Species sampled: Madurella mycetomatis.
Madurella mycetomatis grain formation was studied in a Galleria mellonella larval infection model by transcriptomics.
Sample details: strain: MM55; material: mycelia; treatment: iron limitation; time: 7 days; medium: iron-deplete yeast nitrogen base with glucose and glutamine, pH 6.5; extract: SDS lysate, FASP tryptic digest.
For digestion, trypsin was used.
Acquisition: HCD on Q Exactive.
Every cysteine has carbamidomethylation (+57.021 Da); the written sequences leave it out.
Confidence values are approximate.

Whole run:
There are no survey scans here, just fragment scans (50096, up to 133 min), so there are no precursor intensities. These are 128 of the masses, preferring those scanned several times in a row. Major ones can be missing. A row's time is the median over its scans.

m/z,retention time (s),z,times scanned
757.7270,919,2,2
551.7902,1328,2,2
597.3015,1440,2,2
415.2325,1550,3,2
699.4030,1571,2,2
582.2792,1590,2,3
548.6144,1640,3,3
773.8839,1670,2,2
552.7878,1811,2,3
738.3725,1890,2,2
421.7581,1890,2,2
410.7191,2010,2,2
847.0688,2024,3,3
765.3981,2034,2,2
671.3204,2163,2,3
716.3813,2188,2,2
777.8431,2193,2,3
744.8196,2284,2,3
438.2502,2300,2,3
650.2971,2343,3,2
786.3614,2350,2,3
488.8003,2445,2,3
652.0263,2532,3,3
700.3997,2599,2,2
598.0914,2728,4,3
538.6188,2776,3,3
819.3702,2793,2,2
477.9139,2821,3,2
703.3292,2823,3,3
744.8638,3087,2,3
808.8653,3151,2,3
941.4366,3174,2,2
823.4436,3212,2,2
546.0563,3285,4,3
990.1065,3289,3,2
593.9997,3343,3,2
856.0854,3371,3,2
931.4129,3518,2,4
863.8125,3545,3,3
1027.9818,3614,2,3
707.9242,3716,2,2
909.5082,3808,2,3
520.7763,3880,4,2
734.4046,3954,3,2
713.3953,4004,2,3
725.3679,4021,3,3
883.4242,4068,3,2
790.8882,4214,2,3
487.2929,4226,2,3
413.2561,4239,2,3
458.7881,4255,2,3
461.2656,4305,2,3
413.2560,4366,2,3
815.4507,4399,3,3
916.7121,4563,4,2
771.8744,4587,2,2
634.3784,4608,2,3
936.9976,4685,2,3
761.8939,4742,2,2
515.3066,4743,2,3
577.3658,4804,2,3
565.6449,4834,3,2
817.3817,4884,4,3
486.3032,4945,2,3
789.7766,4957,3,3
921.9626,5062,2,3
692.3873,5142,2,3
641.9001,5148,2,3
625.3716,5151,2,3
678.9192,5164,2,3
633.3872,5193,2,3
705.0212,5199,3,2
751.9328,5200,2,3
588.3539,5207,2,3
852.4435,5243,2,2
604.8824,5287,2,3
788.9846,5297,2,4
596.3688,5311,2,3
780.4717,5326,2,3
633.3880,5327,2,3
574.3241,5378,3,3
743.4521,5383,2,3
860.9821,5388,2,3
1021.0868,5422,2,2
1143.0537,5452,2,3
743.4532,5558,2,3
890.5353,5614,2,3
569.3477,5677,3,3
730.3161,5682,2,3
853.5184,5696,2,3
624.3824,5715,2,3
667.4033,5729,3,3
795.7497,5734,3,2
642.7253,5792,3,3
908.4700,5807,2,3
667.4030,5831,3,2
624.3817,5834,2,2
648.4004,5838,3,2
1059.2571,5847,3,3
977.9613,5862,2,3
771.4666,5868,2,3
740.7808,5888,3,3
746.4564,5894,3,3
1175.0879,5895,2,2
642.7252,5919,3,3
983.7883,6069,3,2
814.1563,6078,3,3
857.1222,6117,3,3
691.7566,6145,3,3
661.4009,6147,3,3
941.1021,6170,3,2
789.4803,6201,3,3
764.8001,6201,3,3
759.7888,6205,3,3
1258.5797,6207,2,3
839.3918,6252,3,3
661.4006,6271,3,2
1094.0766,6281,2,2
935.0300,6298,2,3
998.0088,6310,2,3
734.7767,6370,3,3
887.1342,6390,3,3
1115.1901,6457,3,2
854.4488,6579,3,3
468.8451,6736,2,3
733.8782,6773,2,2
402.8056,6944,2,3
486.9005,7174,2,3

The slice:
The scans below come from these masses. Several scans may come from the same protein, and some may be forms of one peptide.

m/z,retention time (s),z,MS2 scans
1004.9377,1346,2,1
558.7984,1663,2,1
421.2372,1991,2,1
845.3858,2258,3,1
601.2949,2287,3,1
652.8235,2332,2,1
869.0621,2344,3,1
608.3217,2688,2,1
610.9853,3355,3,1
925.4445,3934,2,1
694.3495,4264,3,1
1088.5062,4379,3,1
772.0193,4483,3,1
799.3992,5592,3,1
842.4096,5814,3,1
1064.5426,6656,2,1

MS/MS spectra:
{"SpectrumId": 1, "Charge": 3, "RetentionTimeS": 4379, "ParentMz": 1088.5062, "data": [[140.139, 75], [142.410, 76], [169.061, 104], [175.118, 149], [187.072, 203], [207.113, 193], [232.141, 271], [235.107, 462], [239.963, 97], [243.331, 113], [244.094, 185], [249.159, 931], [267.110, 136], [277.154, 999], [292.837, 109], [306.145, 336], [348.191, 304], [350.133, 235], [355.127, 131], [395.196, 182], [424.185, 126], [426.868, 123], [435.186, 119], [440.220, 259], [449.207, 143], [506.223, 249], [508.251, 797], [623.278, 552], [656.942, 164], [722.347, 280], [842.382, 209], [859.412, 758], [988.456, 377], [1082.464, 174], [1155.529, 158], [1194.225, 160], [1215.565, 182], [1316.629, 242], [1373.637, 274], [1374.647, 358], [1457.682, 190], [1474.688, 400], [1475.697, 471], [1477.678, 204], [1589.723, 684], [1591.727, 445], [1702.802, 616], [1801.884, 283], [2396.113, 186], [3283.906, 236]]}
First choice: YLYAAEGGEGVDAYVIDTGTNIEHVDFEGR selected as M+3, firm, 99%
Source protein: Subtilisin-like proteinase Spm1 (MMYC01_210259, A0A175VPR3)
Ion assignments: 169.061 EG-H2O internal, 175.118 y1, 187.072 EG internal, 207.113 YA-CO internal, 232.141 y2, 235.107 YA internal, 244.094 EGG internal, 249.159 a2, 267.110 EH internal, 277.154 b2, 306.145 YAA internal, 348.191 LYA internal, 350.133 DAY internal, 435.186 YAAE internal, 440.220 b3, 449.207 VDAY internal, 508.251 y4, 623.278 y5, 722.347 y6, 842.382 y7-NH3, 859.412 y7, 988.456 y8, 1215.565 y10, 1316.629 y11, 1373.637 y12, 1374.647 y12 isotope, 1457.682 y13-NH3, 1474.688 y13, 1475.697 y13 isotope, 1589.723 y14, 1702.802 y15, 1801.884 y16

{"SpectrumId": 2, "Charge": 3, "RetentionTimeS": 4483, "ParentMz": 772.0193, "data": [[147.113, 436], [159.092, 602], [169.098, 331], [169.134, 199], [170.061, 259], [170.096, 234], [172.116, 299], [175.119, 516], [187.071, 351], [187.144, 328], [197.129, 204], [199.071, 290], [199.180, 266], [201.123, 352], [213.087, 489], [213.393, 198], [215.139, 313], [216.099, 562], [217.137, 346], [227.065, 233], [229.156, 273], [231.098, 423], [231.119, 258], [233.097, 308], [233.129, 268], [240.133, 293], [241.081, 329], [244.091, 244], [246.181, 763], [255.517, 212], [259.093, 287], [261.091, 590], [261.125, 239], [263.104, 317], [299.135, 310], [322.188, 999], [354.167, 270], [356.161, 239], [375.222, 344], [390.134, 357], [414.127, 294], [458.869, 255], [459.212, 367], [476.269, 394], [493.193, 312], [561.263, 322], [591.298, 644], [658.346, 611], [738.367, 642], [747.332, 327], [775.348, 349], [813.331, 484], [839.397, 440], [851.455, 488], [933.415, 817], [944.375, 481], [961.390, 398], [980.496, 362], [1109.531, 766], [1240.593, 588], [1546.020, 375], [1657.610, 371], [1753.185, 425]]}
First choice: QKEGEEEMIMEELFDTEVK, firm, 99%
Source protein: Lipopolysaccharide core heptose(II) kinase RfaY (MMYC01_204081, A0A175WD87)
Ion assignments: 147.113 y1, 229.156 y2-NH3, 240.133 b2-NH3, 246.181 y2, 375.222 y3, 390.134 EEM internal, 476.269 y4, 493.193 FDTE internal, 591.298 y5, 738.367 y6, 813.331 b7-NH3, 851.455 y7, 944.375 b8-NH3, 961.390 b8, 980.496 y8, 1109.531 y9, 1240.593 y10

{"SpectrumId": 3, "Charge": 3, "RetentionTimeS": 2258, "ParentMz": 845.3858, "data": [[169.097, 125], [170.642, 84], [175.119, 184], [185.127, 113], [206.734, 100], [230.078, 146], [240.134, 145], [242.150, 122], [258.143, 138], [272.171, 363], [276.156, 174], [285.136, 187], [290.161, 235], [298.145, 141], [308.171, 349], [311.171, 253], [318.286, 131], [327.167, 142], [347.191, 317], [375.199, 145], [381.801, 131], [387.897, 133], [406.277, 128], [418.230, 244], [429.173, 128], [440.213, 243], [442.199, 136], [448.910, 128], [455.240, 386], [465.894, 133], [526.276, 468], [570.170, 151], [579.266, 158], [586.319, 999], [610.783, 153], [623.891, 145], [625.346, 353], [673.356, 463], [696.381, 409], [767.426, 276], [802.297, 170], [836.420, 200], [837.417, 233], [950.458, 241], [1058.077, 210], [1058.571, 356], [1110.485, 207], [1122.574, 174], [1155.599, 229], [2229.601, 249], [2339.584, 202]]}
First choice: GIHFAVAAGNDNADACNYSPAAAEK, firm, 99%
Source protein: Subtilisin-like proteinase Spm1 (MMYC01_210259, A0A175VPR3)
Ion assignments: 169.097 PA internal, 230.078 ND internal, 240.134 PAA internal, 242.150 AVA internal, 258.143 y2-H2O, 276.156 y2, 285.136 HF internal, 290.161 b3-H2O, 308.171 b3, 311.171 PAAA internal, 327.167 SPAA internal, 347.191 y3, 418.230 y4, 440.213 PAAAE internal, 455.240 b4, 526.276 b5, 586.319 y6, 625.346 b6, 673.356 y7, 696.381 b7, 767.426 b8, 836.420 y8, 950.458 y9, 1110.485 y10

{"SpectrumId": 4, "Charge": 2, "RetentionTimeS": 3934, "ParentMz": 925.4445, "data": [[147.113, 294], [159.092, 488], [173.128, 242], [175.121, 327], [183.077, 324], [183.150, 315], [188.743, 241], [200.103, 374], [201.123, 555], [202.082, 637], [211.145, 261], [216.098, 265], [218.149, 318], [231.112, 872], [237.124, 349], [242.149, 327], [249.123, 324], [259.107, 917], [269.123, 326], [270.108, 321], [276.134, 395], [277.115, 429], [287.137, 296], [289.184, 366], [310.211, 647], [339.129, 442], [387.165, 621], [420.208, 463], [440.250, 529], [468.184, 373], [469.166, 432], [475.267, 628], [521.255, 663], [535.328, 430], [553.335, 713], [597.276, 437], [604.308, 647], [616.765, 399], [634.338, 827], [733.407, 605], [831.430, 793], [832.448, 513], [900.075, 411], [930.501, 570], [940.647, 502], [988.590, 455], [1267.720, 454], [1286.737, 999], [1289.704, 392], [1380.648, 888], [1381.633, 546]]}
First choice: SNGSGTMADVVAGVEWAAK, firm, 99%
Source protein: Subtilisin-like proteinase Spm1 (MMYC01_210259, A0A175VPR3)
Ion assignments: 147.113 y1, 159.092 immonium W, 201.123 y2-NH3, 202.082 b2, 218.149 y2, 231.112 a3, 259.107 b3, 289.184 y3, 387.165 EWA internal, 475.267 y4, 604.308 y5, 831.430 y8, 930.501 y9
Another precursor seems to contribute: EFQASPTVAAIVLTGSEK/2 at m/z 924.49, with 420.208 y4, 521.255 y5, 634.338 y6, 733.407 y7

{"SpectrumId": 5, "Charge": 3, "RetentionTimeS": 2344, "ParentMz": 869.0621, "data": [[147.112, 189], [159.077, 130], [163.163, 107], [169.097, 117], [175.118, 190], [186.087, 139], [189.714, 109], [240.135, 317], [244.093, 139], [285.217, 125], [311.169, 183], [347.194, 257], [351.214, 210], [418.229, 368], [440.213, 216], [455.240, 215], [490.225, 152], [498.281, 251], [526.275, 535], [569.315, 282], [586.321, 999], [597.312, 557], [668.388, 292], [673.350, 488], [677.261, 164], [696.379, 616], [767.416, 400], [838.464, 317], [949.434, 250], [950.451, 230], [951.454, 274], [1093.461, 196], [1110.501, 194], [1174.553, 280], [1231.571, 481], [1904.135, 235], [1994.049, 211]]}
Relative to scan 3, the neutral mass is about 71.03 Da heavier. Recurring here: scan 3's y3, y4, y6, y7, y9 and y10. Moved by the same mass: that scan's b4 to 526.275 (b5 here), b5 to 597.312 (b6 here), b6 to 696.379 (b7 here), b7 to 767.416 (b8 here), b8 to 838.464 (b9 here).
First choice: AGIHFAVAAGNDNADACNYSPAAAEK, good, 90%
Source protein: Subtilisin-like proteinase Spm1 (MMYC01_210259, A0A175VPR3)
Ion assignments: 147.112 y1, 169.097 PA internal, 186.087 NA internal, 240.135 PAA internal, 311.169 PAAA internal, 347.194 y3, 418.229 y4, 440.213 PAAAE internal, 455.240 GIHF internal, 498.281 a5, 526.275 b5, 569.315 a6, 586.321 y6, 597.312 b6, 668.388 a7, 673.350 y7, 696.379 b7, 767.416 b8, 838.464 b9, 950.451 y9, 951.454 y9 isotope, 1093.461 y10-NH3, 1110.501 y10

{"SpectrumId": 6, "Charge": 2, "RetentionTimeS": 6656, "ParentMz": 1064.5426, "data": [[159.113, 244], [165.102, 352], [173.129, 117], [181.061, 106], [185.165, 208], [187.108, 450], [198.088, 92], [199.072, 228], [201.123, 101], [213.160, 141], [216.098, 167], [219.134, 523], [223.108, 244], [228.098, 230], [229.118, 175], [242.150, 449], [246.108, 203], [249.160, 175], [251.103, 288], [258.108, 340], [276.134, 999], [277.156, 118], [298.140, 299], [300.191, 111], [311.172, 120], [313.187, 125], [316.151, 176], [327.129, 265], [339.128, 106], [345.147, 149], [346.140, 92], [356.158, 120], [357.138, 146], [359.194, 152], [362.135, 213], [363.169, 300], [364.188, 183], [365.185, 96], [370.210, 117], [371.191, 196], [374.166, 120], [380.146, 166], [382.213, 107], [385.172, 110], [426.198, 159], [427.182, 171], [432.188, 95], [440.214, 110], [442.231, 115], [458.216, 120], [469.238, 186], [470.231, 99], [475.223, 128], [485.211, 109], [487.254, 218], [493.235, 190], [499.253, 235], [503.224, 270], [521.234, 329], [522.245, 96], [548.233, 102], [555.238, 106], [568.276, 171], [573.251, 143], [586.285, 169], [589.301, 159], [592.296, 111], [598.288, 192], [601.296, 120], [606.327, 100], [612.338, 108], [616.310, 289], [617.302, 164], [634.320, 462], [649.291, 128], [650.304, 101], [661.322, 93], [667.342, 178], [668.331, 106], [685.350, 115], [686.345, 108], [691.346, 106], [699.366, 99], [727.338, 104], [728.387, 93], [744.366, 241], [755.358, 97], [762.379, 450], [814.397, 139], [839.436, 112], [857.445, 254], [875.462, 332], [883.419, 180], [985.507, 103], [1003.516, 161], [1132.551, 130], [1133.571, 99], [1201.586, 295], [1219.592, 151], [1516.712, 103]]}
First choice: FQSSAIGALQESVESYLVSL, firm, 99%
Source protein: Histone H3 (MMYC01_209843, A0A175VQ23)
Ion assignments: 201.123 y2-H2O, 219.134 y2, 228.098 SSA-H2O internal, 242.150 AIG internal, 246.108 SSA internal, 276.134 b2, 298.140 ESV-H2O internal, 300.191 y3-H2O, 313.187 ALQ internal, 316.151 ESV internal, 346.140 b3-NH3, 359.194 SSAI internal, 362.135 ESY-H2O internal, 363.169 b3, 364.188 SYL internal, 370.210 GALQ internal, 371.191 LQE internal, 374.166 QSSA internal, 380.146 ESY internal, 432.188 b4-H2O, 442.231 ALQE internal, 503.224 b5-H2O, 521.234 b5, 606.327 a6, 616.310 b6-H2O, 617.302 b6-NH3, 634.320 b6, 691.346 b7, 744.366 b8-H2O, 762.379 b8, 857.445 b9-H2O, 875.462 b9, 985.507 b10-H2O, 1003.516 b10, 1132.551 b11, 1201.586 b12-H2O, 1219.592 b12, 1516.712 b15-H2O

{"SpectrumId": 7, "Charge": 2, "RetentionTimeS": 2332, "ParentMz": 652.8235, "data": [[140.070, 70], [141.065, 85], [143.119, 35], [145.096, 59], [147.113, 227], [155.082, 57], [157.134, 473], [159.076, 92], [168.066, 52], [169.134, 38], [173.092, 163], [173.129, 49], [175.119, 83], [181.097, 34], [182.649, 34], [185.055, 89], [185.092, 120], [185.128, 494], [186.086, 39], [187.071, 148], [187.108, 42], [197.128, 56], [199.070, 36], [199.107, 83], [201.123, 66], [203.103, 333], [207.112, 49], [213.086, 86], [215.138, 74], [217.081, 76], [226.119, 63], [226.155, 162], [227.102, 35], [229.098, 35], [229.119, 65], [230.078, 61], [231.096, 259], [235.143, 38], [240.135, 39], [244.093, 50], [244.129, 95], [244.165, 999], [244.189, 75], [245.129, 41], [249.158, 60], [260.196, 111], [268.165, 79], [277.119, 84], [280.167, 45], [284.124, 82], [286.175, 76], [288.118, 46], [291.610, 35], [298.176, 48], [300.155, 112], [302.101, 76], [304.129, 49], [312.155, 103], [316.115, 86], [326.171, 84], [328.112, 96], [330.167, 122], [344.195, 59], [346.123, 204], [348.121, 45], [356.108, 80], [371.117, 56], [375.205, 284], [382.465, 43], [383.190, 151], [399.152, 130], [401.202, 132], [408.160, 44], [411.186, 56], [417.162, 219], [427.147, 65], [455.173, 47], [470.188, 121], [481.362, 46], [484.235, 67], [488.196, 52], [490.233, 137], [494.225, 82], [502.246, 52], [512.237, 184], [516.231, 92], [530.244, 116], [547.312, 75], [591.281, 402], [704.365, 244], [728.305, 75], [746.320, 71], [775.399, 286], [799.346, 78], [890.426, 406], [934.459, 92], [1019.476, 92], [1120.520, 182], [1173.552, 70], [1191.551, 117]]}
First choice: IATEDALTDMPK, firm, 99%
Source protein: Subtilisin-like proteinase Spm1 (MMYC01_210259, A0A175VPR3)
Ion assignments: 145.096 AT-CO internal, 147.113 y1, 155.082 AT-H2O internal, 157.134 a2, 159.076 DA-CO internal, 173.092 AT internal, 185.128 b2, 187.071 DA internal, 197.128 LT-H2O internal, 199.070 TD-H2O internal, 203.103 TE-CO internal, 213.086 TE-H2O internal, 215.138 LT internal, 217.081 TD internal, 226.155 y2-H2O, 229.098 MP internal, 231.096 TE internal, 244.165 y2, 268.165 b3-H2O, 286.175 b3, 300.155 DAL internal, 312.155 LTD-H2O internal, 316.115 EDA internal, 328.112 TED-H2O internal, 330.167 LTD internal, 346.123 TED internal, 348.121 TDM internal, 375.205 y3, 401.202 DALT internal, 417.162 ATED internal, 490.233 y4, 512.237 b5-H2O, 530.244 b5, 591.281 y5, 704.365 y6, 775.399 y7, 890.426 y8, 1019.476 y9, 1120.520 y10, 1173.552 y11-H2O, 1191.551 y11

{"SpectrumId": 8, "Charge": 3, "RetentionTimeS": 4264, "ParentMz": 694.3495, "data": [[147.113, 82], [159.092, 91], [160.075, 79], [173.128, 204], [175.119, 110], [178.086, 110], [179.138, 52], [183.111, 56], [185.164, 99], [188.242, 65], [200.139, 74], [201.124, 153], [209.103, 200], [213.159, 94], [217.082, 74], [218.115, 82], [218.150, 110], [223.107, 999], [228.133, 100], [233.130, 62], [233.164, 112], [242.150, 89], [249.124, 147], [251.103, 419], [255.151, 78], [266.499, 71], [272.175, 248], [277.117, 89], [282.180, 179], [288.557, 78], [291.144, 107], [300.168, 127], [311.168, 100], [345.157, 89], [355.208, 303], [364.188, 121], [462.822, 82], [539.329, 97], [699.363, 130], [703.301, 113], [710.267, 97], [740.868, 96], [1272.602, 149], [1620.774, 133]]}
First choice: SYLVSLFEDTNLCAIHAK, good, 90%
Source protein: Histone H3 (MMYC01_209843, A0A175VQ23)
Ion assignments: 147.113 y1, 200.139 y2-H2O, 201.124 y2-NH3, 218.150 y2, 223.107 a2, 251.103 b2, 345.157 LCA internal, 355.208 y3, 364.188 b3, 539.329 y5, 699.363 y6

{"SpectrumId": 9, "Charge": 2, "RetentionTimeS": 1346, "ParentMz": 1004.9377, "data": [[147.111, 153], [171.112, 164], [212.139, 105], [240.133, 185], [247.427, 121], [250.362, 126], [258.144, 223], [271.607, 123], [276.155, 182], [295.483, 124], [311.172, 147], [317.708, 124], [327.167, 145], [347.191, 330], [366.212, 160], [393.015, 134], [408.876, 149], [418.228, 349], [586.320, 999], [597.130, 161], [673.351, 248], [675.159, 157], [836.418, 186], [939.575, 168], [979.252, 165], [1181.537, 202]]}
Compared with scan 3, the neutral mass is about 525.27 Da lighter. Shared peaks include scan 3's y2, y3, y4, y6, y7 and y8. Moved by the same mass: that scan's b7 to 171.112 (b2 here).
First choice: VAAGNDNADACNYSPAAAEK, good, 90%
Source protein: Subtilisin-like proteinase Spm1 (MMYC01_210259, A0A175VPR3)
Ion assignments: 147.111 y1, 171.112 b2, 240.133 PAA internal, 258.144 y2-H2O, 276.155 y2, 311.172 PAAA internal, 327.167 SPAA internal, 347.191 y3, 418.228 y4, 586.320 y6, 673.351 y7, 836.418 y8, 1181.537 y11

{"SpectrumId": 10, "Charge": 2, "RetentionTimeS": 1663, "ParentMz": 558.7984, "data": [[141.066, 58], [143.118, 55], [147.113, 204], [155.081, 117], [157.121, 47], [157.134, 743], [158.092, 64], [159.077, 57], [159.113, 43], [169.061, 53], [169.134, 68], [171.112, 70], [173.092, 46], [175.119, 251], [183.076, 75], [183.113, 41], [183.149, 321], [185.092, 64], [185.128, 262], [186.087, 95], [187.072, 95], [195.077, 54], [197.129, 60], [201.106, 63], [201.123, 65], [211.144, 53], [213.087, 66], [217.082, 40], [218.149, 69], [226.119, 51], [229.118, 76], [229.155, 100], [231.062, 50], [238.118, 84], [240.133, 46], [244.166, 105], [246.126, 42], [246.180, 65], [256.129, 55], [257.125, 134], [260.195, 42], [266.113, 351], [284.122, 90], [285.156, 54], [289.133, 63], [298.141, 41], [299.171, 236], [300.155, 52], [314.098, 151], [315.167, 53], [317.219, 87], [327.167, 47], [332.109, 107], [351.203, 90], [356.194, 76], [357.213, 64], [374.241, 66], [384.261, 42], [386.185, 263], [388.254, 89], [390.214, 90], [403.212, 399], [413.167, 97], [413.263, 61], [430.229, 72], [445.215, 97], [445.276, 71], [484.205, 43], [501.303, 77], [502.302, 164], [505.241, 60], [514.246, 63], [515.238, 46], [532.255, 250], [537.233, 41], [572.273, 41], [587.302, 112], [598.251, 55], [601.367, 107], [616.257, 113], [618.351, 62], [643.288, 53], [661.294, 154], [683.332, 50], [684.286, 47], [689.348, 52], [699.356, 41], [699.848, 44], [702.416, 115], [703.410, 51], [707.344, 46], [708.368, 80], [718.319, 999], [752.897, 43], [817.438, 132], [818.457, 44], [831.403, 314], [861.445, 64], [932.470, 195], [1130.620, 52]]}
First choice: ALDDTVNAAVK, firm, 99%
Source protein: Subtilisin-like proteinase Spm1 (MMYC01_210259, A0A175VPR3)
Ion assignments: 147.113 y1, 157.134 a2, 185.128 b2, 229.155 y2-NH3, 246.180 y2, 257.125 NAA internal, 285.156 VNA internal, 300.155 b3, 314.098 DDT-H2O internal, 315.167 TVN internal, 317.219 y3, 332.109 DDT internal, 356.194 VNAA internal, 388.254 y4, 502.302 y5, 601.367 y6, 702.416 y7, 817.438 y8, 932.470 y9

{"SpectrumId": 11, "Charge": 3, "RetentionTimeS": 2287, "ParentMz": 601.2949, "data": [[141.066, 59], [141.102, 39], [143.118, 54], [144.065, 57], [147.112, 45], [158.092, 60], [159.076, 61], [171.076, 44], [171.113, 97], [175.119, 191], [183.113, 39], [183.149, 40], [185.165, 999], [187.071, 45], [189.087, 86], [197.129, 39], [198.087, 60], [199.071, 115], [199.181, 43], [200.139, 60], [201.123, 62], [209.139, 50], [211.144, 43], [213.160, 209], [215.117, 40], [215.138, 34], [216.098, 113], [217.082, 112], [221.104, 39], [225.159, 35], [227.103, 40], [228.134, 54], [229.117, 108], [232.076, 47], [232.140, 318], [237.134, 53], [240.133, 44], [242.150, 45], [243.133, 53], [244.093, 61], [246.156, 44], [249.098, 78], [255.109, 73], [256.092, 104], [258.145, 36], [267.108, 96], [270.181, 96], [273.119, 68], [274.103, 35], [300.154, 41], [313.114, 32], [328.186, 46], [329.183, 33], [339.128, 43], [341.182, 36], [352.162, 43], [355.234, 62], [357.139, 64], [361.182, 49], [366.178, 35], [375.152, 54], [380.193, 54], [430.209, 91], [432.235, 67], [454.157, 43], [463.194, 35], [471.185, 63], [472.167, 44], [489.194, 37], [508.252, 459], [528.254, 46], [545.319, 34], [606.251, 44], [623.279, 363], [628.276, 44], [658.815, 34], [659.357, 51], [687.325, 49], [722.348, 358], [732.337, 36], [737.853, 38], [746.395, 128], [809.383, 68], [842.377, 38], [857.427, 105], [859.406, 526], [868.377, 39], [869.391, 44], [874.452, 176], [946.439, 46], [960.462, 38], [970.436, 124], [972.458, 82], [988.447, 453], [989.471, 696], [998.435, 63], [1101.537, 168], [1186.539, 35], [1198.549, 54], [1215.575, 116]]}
First choice: VIDTGTNIEHVDFEGR, firm, 99%
Source protein: Subtilisin-like proteinase Spm1 (MMYC01_210259, A0A175VPR3)
Ion assignments: 141.066 TG-H2O internal, 158.092 y1-NH3, 159.076 TG internal, 175.119 y1, 185.165 a2, 187.071 EG internal, 189.087 DT-CO internal, 198.087 TN-H2O internal, 199.071 DT-H2O internal, 200.139 NI-CO internal, 201.123 ID-CO internal, 209.139 HV-CO internal, 213.160 b2, 215.117 y2-NH3, 215.138 IE-CO internal, 216.098 TN internal, 217.082 DT internal, 228.134 NI internal, 229.117 ID internal, 232.140 y2, 237.134 HV internal, 243.133 IE internal, 249.098 EH-H2O internal, 255.109 GTN-H2O internal, 256.092 DTG-H2O internal, 267.108 EH internal, 273.119 GTN internal, 274.103 DTG internal, 328.186 b3, 329.183 TNI internal, 352.162 HVD internal, 361.182 y3, 366.178 EHV internal, 375.152 DTGT internal, 380.193 IEH internal, 430.209 y7²⁺, 508.252 y4, 606.251 y5-NH3, 623.279 y5, 658.815 y11²⁺, 687.325 y12²⁺, 722.348 y6, 737.853 y13²⁺, 842.377 y7-NH3, 859.406 y7, 970.436 y8-H2O, 988.447 y8, 1101.537 y9, 1198.549 y10-NH3, 1215.575 y10

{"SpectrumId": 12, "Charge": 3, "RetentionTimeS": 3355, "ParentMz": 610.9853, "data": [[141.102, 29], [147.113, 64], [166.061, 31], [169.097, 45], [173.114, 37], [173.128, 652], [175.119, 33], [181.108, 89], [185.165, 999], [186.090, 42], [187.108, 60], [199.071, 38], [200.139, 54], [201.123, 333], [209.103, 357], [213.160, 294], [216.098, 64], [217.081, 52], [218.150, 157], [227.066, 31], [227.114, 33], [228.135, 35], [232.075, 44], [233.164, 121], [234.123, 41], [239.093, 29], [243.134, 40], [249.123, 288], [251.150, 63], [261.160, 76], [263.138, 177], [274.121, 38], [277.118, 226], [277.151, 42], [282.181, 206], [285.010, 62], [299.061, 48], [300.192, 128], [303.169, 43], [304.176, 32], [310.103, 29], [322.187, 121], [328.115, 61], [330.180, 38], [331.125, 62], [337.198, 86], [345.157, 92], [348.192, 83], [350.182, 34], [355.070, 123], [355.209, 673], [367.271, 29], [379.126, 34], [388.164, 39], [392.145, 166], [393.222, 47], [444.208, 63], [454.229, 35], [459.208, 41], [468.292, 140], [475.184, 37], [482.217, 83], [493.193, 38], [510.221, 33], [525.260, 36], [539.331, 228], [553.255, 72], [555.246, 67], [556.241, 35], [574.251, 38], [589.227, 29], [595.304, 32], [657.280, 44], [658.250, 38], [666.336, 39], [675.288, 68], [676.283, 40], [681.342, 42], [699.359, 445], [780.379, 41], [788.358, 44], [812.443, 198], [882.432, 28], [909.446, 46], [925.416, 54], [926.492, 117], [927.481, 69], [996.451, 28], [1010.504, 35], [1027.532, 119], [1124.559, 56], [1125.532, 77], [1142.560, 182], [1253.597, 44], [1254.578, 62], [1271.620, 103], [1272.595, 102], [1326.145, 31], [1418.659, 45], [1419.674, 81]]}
Against scan 8, the neutral mass is about 250.09 Da lighter. Recurring here: scan 8's y1, y2, y3, y5 and y6.
First choice: LVSLFEDTNLCAIHAK, firm, 99%
Source protein: Histone H3 (MMYC01_209843, A0A175VQ23)
Ion assignments: 147.113 y1, 169.097 VS-H2O internal, 181.108 HA-CO internal, 185.165 a2, 187.108 VS internal, 199.071 DT-H2O internal, 200.139 y2-H2O, 201.123 y2-NH3, 209.103 HA internal, 213.160 b2, 216.098 TN internal, 217.081 DT internal, 218.150 y2, 228.135 NL internal, 232.075 CA internal, 233.164 LF-CO internal, 249.123 FE-CO internal, 251.150 IH internal, 261.160 LF internal, 274.121 LC internal, 277.118 FE internal, 282.181 b3-H2O, 300.192 b3, 322.187 AIH internal, 330.180 SLF-H2O internal, 331.125 DTN internal, 337.198 y3-H2O, 345.157 LCA internal, 348.192 SLF internal, 350.182 y6²⁺, 355.209 y3, 388.164 NLC internal, 392.145 FED internal, 393.222 AIHA internal, 444.208 DTNL internal, 468.292 y4, 482.217 CAIH internal, 493.193 FEDT internal, 539.331 y5, 699.359 y6, 812.443 y7, 926.492 y8, 1010.504 y9-NH3, 1027.532 y9, 1124.559 y10-H2O, 1125.532 y10-NH3, 1142.560 y10, 1253.597 y11-H2O, 1254.578 y11-NH3, 1418.659 y12

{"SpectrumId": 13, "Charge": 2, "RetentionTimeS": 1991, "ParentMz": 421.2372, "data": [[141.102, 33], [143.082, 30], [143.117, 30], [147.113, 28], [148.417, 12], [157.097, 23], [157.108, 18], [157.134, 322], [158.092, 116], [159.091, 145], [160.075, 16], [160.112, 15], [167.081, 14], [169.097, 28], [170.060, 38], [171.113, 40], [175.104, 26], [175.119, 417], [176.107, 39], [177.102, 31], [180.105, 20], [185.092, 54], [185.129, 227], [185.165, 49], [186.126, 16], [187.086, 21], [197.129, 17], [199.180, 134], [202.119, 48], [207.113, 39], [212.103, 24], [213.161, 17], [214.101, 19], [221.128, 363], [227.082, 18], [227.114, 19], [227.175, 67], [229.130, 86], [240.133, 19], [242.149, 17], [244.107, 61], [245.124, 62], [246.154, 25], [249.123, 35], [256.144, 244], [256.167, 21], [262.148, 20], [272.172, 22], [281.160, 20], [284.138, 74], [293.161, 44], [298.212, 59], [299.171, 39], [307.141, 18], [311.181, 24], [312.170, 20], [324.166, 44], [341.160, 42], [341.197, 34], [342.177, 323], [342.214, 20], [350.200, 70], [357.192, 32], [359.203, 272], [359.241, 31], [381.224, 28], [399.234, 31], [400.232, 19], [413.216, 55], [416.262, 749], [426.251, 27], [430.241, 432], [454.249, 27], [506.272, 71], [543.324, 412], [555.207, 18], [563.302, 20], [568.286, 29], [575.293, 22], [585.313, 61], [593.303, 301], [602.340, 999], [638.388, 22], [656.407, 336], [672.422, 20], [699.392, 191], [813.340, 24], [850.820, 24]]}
First choice: AAPWGLAR, firm, 99%
Source protein: Subtilisin-like proteinase Spm1 (MMYC01_210259, A0A175VPR3)
Ion assignments: 143.082 b2, 157.108 y1-H2O, 158.092 y1-NH3, 159.091 immonium W, 175.119 y1, 229.130 y2-NH3, 240.133 b3, 242.149 GLA internal, 246.154 y2, 293.161 y5-NH3²⁺, 341.160 PWG internal, 342.214 y3-NH3, 350.200 y6²⁺, 357.192 WGL internal, 359.241 y3, 399.234 y4-NH3, 416.262 y4, 585.313 y5-NH3, 602.340 y5, 699.392 y6

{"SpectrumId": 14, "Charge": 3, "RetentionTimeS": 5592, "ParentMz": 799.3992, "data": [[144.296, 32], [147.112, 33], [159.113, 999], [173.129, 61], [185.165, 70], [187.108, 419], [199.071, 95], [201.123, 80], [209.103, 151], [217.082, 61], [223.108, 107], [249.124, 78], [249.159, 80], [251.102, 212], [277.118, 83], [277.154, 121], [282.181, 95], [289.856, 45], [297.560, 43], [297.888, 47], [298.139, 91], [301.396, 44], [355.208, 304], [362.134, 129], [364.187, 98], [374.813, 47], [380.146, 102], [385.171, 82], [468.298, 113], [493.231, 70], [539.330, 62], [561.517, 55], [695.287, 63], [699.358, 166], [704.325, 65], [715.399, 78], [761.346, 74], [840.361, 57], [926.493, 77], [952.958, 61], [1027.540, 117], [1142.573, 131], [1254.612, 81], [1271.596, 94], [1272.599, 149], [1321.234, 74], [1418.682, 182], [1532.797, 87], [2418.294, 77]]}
Relative to scan 8, the neutral mass is about 315.15 Da heavier. Shared peaks include that scan's y1, y3, y5 and y6.
First choice: SVESYLVSLFEDTNLCAIHAK, firm, 99%
Source protein: Histone H3 (MMYC01_209843, A0A175VQ23)
Ion assignments: 147.112 y1, 159.113 a2, 187.108 b2, 199.071 ES-H2O internal, 201.123 y2-NH3, 209.103 HA internal, 217.082 ES internal, 223.108 SY-CO internal, 249.124 FE-CO internal, 249.159 YL-CO internal, 251.102 SY internal, 277.118 FE internal, 277.154 YL internal, 298.139 b3-H2O, 355.208 y3, 362.134 ESY-H2O internal, 364.187 SYL internal, 380.146 ESY internal, 385.171 b4-H2O, 468.298 y4, 493.231 ESYL internal, 539.330 y5, 699.358 y6, 926.493 y8, 1027.540 y9, 1142.573 y10, 1254.612 b11, 1271.596 y11, 1418.682 y12

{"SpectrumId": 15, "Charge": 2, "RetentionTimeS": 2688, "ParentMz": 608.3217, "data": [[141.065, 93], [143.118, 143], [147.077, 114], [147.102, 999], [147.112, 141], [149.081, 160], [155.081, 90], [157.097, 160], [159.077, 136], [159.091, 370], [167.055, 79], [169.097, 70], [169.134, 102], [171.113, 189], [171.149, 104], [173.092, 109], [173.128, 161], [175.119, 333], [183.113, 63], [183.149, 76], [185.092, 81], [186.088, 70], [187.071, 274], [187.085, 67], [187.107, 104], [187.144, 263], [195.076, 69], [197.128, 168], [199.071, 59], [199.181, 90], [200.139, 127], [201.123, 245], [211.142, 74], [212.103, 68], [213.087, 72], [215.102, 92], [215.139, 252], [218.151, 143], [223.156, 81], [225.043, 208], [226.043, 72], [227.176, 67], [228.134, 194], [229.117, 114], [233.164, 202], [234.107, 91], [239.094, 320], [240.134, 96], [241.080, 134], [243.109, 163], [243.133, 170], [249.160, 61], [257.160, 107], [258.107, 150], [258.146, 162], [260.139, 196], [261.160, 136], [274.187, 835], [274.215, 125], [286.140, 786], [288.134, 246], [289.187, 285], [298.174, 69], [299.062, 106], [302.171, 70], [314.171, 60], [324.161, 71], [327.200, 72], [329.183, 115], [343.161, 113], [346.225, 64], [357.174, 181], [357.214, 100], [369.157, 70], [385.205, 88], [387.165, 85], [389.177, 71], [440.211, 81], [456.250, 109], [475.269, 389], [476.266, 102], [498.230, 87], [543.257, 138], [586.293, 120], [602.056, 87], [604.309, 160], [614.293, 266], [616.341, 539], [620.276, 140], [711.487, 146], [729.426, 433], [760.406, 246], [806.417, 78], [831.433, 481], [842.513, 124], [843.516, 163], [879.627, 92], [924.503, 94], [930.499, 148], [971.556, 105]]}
Compared with scan 4, the neutral mass is about 634.25 Da lighter. The peaks in common include scan 4's y1, y2, y3, y4, y5, y8 and y9.
First choice: ADVVAGVEWAAK, firm, 99%
Source protein: Subtilisin-like proteinase Spm1 (MMYC01_210259, A0A175VPR3)
Ion assignments: 147.112 y1, 159.077 a2, 159.091 immonium W, 187.071 b2, 200.139 y2-H2O, 201.123 y2-NH3, 218.151 y2, 228.134 VAG internal, 258.146 a3, 286.140 b3, 289.187 y3, 314.171 DVV internal, 327.200 VVAG internal, 357.174 AGVE internal, 357.214 a4, 369.157 EWA-H2O internal, 385.205 b4, 387.165 EWA internal, 456.250 b5, 475.269 y4, 586.293 y5-H2O, 604.309 y5, 760.406 y7, 831.433 y8, 930.499 y9

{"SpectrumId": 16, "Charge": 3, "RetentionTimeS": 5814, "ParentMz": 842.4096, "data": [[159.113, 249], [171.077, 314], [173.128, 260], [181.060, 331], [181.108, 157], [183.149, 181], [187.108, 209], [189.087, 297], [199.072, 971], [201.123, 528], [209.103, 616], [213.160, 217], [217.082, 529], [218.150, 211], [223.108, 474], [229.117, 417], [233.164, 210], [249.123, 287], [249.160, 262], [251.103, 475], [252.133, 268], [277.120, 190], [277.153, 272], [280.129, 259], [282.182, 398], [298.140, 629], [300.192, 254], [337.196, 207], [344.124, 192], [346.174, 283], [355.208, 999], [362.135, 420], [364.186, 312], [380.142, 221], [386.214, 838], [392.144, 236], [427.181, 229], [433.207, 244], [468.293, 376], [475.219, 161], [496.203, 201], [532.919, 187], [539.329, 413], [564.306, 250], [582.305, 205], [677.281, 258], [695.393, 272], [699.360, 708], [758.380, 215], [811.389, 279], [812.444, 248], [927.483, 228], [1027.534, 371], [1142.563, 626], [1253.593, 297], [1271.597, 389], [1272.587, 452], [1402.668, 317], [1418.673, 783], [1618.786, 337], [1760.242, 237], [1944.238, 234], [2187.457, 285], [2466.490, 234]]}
Relative to scan 14, this peptide measures about 129.03 Da heavier. The peaks in common include scan 14's y3, y4, y5, y6, y9, y10, y11 and y12.
First choice: ESVESYLVSLFEDTNLCAIHAK, firm, 99%
Source protein: Histone H3 (MMYC01_209843, A0A175VQ23)
Ion assignments: 159.113 SV-CO internal, 181.108 HA-CO internal, 187.108 SV internal, 189.087 a2, 199.072 b2-H2O, 201.123 y2-NH3, 209.103 HA internal, 213.160 LV internal, 217.082 b2, 218.150 y2, 223.108 SY-CO internal, 229.117 VE internal, 249.123 FE-CO internal, 249.160 YL-CO internal, 251.103 SY internal, 277.120 FE internal, 277.153 YL internal, 282.182 LVS-H2O internal, 298.140 b3-H2O, 300.192 LVS internal, 337.196 y3-H2O, 346.174 SYL-H2O internal, 355.208 y3, 362.135 ESY-H2O internal, 364.186 SYL internal, 380.142 ESY internal, 392.144 FED internal, 427.181 b4-H2O, 468.293 y4, 539.329 y5, 677.281 b6-H2O, 699.360 y6, 812.444 y7, 1027.534 y9, 1142.563 y10, 1253.593 y11-H2O, 1271.597 y11, 1418.673 y12, 1618.786 y14

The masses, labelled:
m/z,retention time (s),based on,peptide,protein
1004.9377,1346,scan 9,VAAGNDNADACNYSPAAAEK,Subtilisin-like proteinase Spm1 (A0A175VPR3)
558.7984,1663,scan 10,ALDDTVNAAVK,Subtilisin-like proteinase Spm1 (A0A175VPR3)
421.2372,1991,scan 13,AAPWGLAR,Subtilisin-like proteinase Spm1 (A0A175VPR3)
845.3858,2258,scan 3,GIHFAVAAGNDNADACNYSPAAAEK,Subtilisin-like proteinase Spm1 (A0A175VPR3)
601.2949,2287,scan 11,VIDTGTNIEHVDFEGR,Subtilisin-like proteinase Spm1 (A0A175VPR3)
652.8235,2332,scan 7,IATEDALTDMPK,Subtilisin-like proteinase Spm1 (A0A175VPR3)
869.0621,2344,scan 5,AGIHFAVAAGNDNADACNYSPAAAEK,Subtilisin-like proteinase Spm1 (A0A175VPR3)
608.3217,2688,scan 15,ADVVAGVEWAAK,Subtilisin-like proteinase Spm1 (A0A175VPR3)
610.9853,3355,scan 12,LVSLFEDTNLCAIHAK,Histone H3 (A0A175VQ23)
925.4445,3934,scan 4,SNGSGTMADVVAGVEWAAK,Subtilisin-like proteinase Spm1 (A0A175VPR3)
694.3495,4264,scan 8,SYLVSLFEDTNLCAIHAK,Histone H3 (A0A175VQ23)
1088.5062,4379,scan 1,YLYAAEGGEGVDAYVIDTGTNIEHVDFEGR selected as M+3,Subtilisin-like proteinase Spm1 (A0A175VPR3)
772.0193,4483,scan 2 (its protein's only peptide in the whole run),QKEGEEEMIMEELFDTEVK,Lipopolysaccharide core heptose(II) kinase RfaY (A0A175WD87) (rests on one peptide)
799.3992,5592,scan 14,SVESYLVSLFEDTNLCAIHAK,Histone H3 (A0A175VQ23)
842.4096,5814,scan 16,ESVESYLVSLFEDTNLCAIHAK,Histone H3 (A0A175VQ23)
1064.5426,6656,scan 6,FQSSAIGALQESVESYLVSL,Histone H3 (A0A175VQ23)

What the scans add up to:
- Scans 1, 3, 4, 5, 7, 9, 10, 11, 13 and 15: 10 peptides of Subtilisin-like proteinase Spm1 (MMYC01_210259, A0A175VPR3). These scans cover residues 152-159, 174-203, 251-269, 302-338 and 429-440 of its 537 residues.
- Scans 6, 8, 12, 14 and 16: 5 peptides of Histone H3 (MMYC01_209843, A0A175VQ23). These scans cover residues 85-116 of its 136 residues.